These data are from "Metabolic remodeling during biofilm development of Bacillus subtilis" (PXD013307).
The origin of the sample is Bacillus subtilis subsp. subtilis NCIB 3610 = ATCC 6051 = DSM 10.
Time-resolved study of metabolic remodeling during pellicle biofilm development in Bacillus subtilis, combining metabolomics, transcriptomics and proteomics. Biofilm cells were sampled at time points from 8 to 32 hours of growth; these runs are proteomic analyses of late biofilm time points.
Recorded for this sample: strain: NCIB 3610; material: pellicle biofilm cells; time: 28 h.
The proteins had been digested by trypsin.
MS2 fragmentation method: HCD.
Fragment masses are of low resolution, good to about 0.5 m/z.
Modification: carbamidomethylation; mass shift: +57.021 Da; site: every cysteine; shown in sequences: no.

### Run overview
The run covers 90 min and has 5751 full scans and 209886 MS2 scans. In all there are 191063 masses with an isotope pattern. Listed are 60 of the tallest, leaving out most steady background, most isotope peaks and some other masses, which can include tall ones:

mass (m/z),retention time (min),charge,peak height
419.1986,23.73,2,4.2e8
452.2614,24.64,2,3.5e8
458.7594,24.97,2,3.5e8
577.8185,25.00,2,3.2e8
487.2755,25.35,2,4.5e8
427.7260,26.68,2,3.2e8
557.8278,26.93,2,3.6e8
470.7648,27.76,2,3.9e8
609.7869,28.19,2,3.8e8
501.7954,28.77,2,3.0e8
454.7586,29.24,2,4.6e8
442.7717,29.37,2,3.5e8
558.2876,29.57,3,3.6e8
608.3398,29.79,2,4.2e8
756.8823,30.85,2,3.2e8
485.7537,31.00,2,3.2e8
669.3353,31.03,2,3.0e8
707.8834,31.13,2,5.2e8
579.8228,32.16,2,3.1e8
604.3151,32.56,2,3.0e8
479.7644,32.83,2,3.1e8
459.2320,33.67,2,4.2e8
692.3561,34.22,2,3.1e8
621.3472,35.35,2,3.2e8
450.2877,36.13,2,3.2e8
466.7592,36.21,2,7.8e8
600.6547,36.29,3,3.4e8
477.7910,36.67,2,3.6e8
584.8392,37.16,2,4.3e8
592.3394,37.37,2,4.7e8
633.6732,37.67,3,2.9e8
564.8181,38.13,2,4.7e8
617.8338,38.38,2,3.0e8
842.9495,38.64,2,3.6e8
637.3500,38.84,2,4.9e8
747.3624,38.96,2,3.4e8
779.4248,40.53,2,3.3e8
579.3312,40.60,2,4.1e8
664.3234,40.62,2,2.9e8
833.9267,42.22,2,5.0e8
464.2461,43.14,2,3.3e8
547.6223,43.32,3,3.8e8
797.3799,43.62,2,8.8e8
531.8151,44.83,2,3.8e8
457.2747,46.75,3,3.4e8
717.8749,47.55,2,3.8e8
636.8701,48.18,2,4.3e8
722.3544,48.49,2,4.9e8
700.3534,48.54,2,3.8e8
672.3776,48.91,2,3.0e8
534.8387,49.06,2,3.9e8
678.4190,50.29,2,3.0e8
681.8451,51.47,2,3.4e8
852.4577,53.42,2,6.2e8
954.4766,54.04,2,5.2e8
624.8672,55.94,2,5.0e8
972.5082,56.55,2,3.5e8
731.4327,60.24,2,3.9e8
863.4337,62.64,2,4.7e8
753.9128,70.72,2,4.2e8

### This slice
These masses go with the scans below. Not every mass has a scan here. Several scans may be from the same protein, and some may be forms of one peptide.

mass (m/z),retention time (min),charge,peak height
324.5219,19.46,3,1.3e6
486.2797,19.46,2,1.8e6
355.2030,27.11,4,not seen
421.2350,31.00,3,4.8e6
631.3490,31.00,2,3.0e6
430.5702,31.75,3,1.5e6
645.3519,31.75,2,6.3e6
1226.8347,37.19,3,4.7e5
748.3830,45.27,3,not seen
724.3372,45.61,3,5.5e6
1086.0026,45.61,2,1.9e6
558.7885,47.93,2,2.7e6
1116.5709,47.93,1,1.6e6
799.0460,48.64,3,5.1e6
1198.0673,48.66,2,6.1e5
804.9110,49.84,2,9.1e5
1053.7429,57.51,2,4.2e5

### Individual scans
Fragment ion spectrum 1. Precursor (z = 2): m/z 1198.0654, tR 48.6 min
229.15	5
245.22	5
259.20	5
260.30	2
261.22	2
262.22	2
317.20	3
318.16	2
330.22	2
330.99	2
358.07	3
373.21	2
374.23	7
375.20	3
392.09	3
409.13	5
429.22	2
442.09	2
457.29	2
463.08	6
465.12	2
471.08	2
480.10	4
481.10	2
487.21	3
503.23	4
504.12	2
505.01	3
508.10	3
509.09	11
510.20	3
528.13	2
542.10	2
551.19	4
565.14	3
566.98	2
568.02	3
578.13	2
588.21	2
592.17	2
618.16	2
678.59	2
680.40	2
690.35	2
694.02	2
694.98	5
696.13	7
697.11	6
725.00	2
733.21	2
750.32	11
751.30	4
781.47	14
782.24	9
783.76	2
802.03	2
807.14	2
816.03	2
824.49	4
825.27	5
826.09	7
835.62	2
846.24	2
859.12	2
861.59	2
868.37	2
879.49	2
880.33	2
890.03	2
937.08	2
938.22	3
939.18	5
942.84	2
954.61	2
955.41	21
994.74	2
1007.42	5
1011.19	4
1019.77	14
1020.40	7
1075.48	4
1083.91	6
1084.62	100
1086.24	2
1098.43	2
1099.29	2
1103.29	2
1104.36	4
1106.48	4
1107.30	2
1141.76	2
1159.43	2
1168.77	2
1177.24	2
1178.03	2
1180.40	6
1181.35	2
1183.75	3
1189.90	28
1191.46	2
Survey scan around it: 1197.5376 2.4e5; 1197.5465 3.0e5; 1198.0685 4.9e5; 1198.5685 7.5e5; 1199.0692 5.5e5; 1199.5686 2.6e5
Assignment: LDEEMSEIRGEVQEAQAAFSR 0.99
Source protein: GTP pyrophosphokinase YjbM (yjbM, O31611)
What each peak is:
  1189.90 p-NH3++
  955.41 y17++
  1019.77 y18++
  781.47 y14++
  750.32 y7
  229.15 b2
  409.13 y3
  1007.42 y9
  1075.48 a9
  1106.48 y10
  480.10 y4
  551.19 y5
  751.30 y7 iso1
  358.07 b3
  487.21 b4
  1107.30 y10 iso1
  879.49 y8
  262.22 y2

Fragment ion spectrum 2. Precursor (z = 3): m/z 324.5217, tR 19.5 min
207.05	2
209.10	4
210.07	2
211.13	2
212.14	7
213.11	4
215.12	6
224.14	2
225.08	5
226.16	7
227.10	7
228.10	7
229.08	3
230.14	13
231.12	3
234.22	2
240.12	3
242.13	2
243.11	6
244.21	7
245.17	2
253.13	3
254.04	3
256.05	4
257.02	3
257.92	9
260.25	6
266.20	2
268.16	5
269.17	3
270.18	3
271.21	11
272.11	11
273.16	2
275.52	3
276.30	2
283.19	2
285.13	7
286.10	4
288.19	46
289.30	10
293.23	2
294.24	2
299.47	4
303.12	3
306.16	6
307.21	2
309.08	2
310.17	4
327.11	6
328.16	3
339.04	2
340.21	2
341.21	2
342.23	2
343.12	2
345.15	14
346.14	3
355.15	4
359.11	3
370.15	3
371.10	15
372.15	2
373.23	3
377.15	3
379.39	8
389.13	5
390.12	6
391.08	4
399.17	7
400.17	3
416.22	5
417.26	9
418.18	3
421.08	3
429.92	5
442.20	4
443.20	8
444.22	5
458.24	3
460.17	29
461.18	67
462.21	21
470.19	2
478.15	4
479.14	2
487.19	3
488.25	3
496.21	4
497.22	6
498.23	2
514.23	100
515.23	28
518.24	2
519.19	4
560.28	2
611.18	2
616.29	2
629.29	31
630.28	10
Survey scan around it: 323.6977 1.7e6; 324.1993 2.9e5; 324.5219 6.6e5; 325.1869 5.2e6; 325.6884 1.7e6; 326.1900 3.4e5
Assignment: LTKDPELR 0.99
Source protein: Single-stranded DNA-binding protein A (ssbA, P37455)
What each peak is:
  514.23 y4
  288.19 y2
  629.29 y5
  515.23 y4 iso1
  271.21 y2-NH3
  630.28 y5 iso1
  417.26 y3
  257.92 y4++
  215.12 b2
  458.24 b4
  418.18 y3 iso1

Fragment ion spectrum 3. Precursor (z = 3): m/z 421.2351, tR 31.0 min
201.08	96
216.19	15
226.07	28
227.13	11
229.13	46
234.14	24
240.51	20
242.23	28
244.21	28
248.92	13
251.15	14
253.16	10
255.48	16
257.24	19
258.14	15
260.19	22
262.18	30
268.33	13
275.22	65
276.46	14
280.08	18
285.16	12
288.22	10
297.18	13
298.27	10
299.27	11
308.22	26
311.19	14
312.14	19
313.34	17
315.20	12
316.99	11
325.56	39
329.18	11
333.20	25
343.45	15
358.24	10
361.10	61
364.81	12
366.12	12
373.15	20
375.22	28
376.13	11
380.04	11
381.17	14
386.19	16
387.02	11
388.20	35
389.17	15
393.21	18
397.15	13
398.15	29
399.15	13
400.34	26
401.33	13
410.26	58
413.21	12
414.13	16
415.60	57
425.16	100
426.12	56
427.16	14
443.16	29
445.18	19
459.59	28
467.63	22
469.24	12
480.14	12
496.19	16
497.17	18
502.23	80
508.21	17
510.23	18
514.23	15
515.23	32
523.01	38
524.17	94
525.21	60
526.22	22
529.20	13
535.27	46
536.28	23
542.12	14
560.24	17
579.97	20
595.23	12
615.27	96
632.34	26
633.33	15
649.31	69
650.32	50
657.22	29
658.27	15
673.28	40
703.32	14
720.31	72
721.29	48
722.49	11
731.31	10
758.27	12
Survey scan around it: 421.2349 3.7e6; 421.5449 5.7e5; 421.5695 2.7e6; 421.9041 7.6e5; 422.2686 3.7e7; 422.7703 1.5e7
Assignment: QAENVANFLKK 0.99
Source protein: Single-stranded DNA-binding protein A (ssbA, P37455)
What each peak is:
  720.31 y6
  649.31 y5
  275.22 y2
  361.10 y6++
  410.26 y7++
  535.27 y4
  325.56 y5++
  388.20 y3
  443.16 b4
  542.12 b5

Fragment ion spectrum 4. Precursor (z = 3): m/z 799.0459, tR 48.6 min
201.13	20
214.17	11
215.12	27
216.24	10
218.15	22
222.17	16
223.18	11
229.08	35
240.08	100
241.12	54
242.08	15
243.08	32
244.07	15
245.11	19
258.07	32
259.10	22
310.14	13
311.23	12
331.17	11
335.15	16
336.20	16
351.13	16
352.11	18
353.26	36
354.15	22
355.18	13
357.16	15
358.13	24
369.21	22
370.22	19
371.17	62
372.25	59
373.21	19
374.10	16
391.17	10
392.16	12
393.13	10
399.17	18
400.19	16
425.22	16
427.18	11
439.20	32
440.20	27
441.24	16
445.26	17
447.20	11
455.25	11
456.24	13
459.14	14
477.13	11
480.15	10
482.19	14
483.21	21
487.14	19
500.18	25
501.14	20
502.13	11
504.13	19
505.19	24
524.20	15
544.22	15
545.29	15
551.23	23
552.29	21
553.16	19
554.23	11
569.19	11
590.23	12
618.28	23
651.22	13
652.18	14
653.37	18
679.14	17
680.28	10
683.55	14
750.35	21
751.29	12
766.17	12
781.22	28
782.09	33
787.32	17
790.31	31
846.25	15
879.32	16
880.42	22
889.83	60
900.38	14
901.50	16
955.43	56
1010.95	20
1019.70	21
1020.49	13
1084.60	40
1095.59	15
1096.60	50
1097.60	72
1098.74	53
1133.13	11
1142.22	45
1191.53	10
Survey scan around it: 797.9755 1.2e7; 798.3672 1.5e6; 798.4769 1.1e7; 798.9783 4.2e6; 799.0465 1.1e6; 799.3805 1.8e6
The same neutral mass as scan 1, in a different charge state and at about the same time. The peaks in common include that scan's b3, b4, y4, y5, y7, y8, y17++ and y18++.
Assignment: LDEEMSEIRGEVQEAQAAFSR 0.99
Source protein: GTP pyrophosphokinase YjbM (yjbM, O31611)
What each peak is:
  889.83 y16++
  955.43 y17++
  229.08 b2
  358.13 b3
  551.23 y5
  618.28 b5 or y11++
  750.35 y7
  1019.70 y18++
  201.13 a2
  487.14 b4
  679.14 y6
  879.32 y8
  846.25 y15++
  751.29 y7 iso1
  480.15 y4

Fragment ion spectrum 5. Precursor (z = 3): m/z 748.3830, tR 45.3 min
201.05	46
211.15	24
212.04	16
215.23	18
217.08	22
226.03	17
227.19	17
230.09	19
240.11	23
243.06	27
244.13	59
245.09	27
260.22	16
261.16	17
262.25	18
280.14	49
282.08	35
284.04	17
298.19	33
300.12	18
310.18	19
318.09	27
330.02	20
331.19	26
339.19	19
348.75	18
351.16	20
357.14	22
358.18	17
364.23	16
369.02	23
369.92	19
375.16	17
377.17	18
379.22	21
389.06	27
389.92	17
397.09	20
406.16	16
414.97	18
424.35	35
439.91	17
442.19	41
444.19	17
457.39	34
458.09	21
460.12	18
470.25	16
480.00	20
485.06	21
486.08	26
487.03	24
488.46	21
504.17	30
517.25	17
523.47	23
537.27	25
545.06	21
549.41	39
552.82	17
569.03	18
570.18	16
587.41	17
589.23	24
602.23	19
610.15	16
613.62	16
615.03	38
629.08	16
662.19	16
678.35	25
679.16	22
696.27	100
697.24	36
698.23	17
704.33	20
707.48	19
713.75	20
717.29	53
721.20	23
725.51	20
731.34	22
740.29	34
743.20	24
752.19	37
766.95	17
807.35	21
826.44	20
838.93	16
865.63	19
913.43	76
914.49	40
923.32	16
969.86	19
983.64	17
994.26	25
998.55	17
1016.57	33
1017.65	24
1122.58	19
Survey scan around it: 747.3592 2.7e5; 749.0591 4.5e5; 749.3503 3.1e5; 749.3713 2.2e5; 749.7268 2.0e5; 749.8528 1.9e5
Assignment: unassigned

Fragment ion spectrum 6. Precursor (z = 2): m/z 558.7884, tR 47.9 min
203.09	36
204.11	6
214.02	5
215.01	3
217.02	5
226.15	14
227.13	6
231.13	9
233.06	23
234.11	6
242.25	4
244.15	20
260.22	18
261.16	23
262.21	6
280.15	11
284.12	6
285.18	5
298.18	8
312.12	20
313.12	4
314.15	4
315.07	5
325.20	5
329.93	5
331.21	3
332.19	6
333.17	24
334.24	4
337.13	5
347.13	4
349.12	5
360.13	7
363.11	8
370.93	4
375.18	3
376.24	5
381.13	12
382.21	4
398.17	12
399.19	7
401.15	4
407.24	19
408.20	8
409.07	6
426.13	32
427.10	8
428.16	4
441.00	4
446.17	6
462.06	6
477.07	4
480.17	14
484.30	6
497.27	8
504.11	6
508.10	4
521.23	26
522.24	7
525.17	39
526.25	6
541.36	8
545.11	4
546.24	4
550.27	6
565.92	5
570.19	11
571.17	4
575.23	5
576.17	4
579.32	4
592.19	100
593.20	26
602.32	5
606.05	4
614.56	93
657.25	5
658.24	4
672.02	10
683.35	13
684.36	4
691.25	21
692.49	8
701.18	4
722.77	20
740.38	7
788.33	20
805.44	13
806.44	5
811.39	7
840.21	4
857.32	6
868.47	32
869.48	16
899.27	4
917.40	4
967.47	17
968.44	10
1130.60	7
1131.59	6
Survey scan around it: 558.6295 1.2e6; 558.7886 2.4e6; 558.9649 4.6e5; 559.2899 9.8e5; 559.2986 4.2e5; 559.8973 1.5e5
Assignment: [Gln->pyro-Glu]-QAENVANFLK 0.99
Source protein: Single-stranded DNA-binding protein A (ssbA, P37455)
What each peak is:
  592.19 y5
  525.17 b5
  426.13 b4
  593.20 y5 iso1
  521.23 y4
  691.25 y6
  788.33 y7-NH3
  312.12 b3
  407.24 y3
  260.22 y2
  805.44 y7
  398.17 a4
  427.10 b4 iso1
  522.24 y4 iso1
  284.12 a3
  526.25 b5 iso1
  857.32 b8
  806.44 y7 iso1
  917.40 y8-NH3
  508.10 b5-NH3

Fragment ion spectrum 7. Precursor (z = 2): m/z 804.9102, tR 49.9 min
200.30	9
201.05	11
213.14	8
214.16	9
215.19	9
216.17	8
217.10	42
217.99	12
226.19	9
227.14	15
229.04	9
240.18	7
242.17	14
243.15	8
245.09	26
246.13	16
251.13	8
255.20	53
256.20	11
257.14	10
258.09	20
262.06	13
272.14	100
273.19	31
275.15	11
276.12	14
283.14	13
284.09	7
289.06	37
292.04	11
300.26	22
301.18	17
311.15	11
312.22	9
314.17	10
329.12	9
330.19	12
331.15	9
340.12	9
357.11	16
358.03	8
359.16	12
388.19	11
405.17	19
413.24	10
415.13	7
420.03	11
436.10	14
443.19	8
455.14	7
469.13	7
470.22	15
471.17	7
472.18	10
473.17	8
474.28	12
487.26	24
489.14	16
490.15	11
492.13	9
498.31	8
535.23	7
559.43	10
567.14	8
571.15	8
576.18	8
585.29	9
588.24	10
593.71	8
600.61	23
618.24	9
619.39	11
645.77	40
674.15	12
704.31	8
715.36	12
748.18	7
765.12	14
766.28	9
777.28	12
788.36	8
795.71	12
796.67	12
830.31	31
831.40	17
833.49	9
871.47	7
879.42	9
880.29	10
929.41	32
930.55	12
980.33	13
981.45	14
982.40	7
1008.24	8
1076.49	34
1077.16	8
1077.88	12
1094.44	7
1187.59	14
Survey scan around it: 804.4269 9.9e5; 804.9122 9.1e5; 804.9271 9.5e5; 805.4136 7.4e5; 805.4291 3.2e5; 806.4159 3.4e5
Assignment: IMCQFVDDIQIVK 0.99
Source protein: GTP pyrophosphokinase YjbM (yjbM, O31611)
What each peak is:
  217.10 a2
  1076.49 y9
  929.41 y8
  830.31 y7
  245.09 b2
  487.26 y4
  405.17 b3
  831.40 y7 iso1
  470.22 y4-NH3
  227.14 b2-H2O
  930.55 y8 iso1
  795.71 p-H2O++
  359.16 y3
  715.36 y6
  1094.44 a9
  469.13 y4-H2O
  748.18 y12++

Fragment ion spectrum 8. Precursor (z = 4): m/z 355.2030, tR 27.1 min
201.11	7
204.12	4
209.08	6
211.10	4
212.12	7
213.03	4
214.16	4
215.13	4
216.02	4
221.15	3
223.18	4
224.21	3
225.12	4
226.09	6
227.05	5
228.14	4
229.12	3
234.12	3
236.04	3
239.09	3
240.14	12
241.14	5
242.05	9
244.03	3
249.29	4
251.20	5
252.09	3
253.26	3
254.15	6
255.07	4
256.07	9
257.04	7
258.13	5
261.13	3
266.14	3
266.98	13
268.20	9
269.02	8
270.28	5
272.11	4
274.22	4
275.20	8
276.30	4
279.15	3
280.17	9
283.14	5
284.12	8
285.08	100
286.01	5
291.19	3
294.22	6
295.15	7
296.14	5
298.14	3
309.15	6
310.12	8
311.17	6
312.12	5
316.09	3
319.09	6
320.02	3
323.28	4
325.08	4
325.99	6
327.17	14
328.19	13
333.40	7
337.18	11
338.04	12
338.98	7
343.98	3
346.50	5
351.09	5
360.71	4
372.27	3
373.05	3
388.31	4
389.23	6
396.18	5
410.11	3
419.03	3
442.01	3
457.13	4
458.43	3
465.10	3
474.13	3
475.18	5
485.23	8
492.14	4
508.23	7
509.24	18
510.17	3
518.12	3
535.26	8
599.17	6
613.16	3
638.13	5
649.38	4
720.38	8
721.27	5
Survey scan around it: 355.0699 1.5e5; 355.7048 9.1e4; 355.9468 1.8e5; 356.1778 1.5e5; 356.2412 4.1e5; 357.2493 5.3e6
Compared with scan 3, this peptide measures about 156.10 Da heavier. Shared peaks include that scan's y2, y3, y4, y5 and y6.
Assignment: RQAENVANFLKK 0.99
Source protein: Single-stranded DNA-binding protein A (ssbA, P37455)
What each peak is:
  285.08 b2
  485.23 b4
  275.20 y2
  720.38 y6
  535.26 y4
  721.27 y6 iso1
  649.38 y5
  388.31 y3

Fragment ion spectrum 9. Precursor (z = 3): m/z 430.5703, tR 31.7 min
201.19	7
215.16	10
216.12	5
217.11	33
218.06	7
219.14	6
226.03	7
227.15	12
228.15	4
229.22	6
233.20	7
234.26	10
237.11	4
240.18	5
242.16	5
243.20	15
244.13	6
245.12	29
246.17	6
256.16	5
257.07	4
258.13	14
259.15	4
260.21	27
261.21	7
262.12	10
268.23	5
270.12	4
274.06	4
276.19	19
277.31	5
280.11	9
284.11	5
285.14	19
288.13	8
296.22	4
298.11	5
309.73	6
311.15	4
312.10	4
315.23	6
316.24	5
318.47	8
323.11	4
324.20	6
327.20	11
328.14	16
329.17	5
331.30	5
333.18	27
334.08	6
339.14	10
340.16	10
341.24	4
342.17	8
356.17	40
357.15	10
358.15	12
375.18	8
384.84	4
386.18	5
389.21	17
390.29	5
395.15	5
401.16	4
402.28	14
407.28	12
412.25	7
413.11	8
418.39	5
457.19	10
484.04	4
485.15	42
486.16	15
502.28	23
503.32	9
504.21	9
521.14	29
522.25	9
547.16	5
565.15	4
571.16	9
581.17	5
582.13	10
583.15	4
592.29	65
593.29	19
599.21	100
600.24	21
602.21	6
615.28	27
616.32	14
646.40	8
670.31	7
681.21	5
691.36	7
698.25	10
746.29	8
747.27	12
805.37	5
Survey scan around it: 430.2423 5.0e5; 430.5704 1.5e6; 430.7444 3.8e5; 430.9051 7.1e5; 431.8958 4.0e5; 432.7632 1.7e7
Compared with scan 8, the neutral mass is about 128.09 Da lighter. Recurring here: that scan's b2 and b4. Shifted by that mass: that scan's y3 to 260.21 (y2 here), y4 to 407.28 (y3 here), y5 to 521.14 (y4 here), y6 to 592.29 (y5 here).
Assignment: RQAENVANFLK 0.99
Source protein: Single-stranded DNA-binding protein A (ssbA, P37455)
What each peak is:
  599.21 b5
  592.29 y5
  485.15 b4
  356.17 b3
  521.14 y4
  260.21 y2
  600.24 b5 iso1
  593.29 y5 iso1
  285.14 b2
  389.21 y3-H2O
  328.14 a3
  243.20 b4++ or y2-NH3
  486.16 b4 iso1
  407.28 y3
  339.14 b3-NH3
  357.15 b3 iso1
  457.19 a4
  698.25 b6
  522.25 y4 iso1
  691.36 y6
  805.37 y7

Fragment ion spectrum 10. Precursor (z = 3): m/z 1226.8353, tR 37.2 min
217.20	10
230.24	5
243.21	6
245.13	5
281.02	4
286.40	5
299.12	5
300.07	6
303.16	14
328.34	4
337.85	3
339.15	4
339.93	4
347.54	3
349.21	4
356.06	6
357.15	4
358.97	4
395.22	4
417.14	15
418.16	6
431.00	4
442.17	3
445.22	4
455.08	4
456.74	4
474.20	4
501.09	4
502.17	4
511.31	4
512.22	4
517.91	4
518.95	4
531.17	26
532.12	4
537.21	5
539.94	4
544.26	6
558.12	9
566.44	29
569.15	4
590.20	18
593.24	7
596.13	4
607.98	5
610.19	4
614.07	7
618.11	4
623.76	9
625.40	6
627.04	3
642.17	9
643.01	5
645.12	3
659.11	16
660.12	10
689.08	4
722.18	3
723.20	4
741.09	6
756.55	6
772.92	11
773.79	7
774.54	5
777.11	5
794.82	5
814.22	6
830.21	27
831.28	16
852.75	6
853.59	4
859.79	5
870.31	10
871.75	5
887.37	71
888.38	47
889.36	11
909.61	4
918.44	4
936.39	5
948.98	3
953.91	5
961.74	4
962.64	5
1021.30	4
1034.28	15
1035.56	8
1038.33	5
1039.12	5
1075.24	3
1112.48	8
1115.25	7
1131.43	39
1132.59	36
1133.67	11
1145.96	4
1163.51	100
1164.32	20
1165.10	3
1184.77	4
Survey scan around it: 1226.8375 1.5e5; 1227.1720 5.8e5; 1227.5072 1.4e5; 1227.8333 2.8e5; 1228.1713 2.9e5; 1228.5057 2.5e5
Assignment: N[Deamidated]GGGSGSGGYNEGNSGGGQYFGGGQNDNPFGGNQNNQR 0.85
Source protein: Single-stranded DNA-binding protein A (ssbA, P37455)
What each peak is:
  1163.51 y22++
  887.37 y8
  888.38 y8 iso1
  1131.43 y10
  566.44 y10++
  830.21 y7
  531.17 y4
  831.28 y7 iso1
  659.11 y5
  1034.28 y9
  417.14 y3
  303.16 y2
  870.31 y8-NH3
  558.12 b8-NH3
  642.17 y5-NH3
  1038.33 b12
  532.12 y4 iso1
  431.00 b6

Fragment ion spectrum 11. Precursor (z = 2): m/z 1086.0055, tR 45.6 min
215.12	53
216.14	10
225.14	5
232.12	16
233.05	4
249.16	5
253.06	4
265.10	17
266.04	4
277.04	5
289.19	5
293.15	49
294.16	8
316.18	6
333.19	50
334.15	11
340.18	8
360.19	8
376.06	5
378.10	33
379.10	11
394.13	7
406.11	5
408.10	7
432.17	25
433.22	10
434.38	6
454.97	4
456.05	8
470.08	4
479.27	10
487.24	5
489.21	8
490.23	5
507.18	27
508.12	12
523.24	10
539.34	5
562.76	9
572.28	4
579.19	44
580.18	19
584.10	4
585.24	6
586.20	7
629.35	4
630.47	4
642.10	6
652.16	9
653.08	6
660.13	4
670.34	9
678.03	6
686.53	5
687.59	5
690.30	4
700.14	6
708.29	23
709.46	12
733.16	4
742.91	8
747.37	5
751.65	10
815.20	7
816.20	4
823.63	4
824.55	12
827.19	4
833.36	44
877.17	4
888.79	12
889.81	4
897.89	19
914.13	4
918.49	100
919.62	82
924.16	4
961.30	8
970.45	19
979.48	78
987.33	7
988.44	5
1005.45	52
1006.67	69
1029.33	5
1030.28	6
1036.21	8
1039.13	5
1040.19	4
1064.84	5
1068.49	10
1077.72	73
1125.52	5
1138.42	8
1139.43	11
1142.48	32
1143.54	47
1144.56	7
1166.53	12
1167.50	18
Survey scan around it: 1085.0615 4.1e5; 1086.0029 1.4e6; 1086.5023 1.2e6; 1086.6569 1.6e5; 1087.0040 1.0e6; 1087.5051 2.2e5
Assignment: TLYEYEDDHSPIEFVTGR 0.99
Source protein: GTP pyrophosphokinase YjbM (yjbM, O31611)
What each peak is:
  918.49 y8
  215.12 b2
  1005.45 y9
  333.19 y3
  833.36 y14++
  579.19 y5
  378.10 b3
  1142.48 y10
  507.18 b4
  432.17 y4
  708.29 y6
  580.18 y5 iso1
  232.12 y2
  709.46 y6 iso1
  1166.53 b9
  379.10 b3 iso1
  479.27 a4
  562.76 y10-H2O++
  652.16 b5-H2O
  670.34 b5
  1138.42 a9
  360.19 b3-H2O
  489.21 b4-H2O
  316.18 y3-NH3
  1125.52 y10-NH3
  1029.33 b8
  690.30 y6-H2O

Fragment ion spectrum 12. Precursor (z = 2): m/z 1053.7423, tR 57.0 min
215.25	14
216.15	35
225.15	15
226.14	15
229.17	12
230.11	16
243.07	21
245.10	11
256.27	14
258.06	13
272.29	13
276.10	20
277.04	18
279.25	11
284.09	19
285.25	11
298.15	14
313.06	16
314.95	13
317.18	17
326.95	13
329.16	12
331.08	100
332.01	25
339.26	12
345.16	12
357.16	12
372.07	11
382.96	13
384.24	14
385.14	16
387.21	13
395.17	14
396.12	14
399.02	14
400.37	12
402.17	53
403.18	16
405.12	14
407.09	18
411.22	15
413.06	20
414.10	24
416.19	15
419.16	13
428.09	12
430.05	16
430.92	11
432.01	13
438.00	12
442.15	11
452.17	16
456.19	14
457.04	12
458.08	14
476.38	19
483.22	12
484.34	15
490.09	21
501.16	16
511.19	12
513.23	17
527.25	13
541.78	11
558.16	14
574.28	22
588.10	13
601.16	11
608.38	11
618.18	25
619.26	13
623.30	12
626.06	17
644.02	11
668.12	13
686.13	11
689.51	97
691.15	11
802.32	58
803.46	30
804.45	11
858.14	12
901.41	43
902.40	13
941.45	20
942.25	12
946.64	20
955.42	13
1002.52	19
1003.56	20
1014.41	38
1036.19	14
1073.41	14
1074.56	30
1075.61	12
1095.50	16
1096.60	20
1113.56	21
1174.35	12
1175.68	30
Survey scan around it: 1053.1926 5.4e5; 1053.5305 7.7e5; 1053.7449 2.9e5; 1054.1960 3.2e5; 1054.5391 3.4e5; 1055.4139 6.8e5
Assignment: unidentified

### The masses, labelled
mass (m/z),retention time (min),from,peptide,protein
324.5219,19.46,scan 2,LTKDPELR,ssbA
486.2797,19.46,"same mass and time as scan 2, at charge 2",LTKDPELR,ssbA
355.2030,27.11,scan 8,RQAENVANFLKK,ssbA
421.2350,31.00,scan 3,QAENVANFLKK,ssbA
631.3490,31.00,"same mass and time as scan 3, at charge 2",QAENVANFLKK,ssbA
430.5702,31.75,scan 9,RQAENVANFLK,ssbA
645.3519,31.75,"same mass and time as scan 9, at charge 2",RQAENVANFLK,ssbA
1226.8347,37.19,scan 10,N[Deamidated]GGGSGSGGYNEGNSGGGQYFGGGQNDNPFGGNQNNQR,ssbA
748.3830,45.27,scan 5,unlabelled,-
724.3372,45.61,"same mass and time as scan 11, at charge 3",TLYEYEDDHSPIEFVTGR,yjbM
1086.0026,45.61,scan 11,TLYEYEDDHSPIEFVTGR,yjbM
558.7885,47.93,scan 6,[Gln->pyro-Glu]-QAENVANFLK,ssbA
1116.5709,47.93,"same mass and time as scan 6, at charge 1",[Gln->pyro-Glu]-QAENVANFLK,ssbA
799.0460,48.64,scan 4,LDEEMSEIRGEVQEAQAAFSR,yjbM
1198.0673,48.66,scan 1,LDEEMSEIRGEVQEAQAAFSR,yjbM
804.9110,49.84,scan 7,IMCQFVDDIQIVK,yjbM
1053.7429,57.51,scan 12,unlabelled,-

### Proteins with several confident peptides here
- Scans 1, 4, 7 and 11: 3 peptides of GTP pyrophosphokinase YjbM (yjbM, O31611). These scans cover residues 29-46, 78-90 and 183-203 of its 211 residues.
- Scans 2, 3, 6, 8, 9 and 10: 6 peptides of Single-stranded DNA-binding protein A (ssbA, P37455). These scans cover residues 11-18, 56-67 and 107-144 of its 172 residues.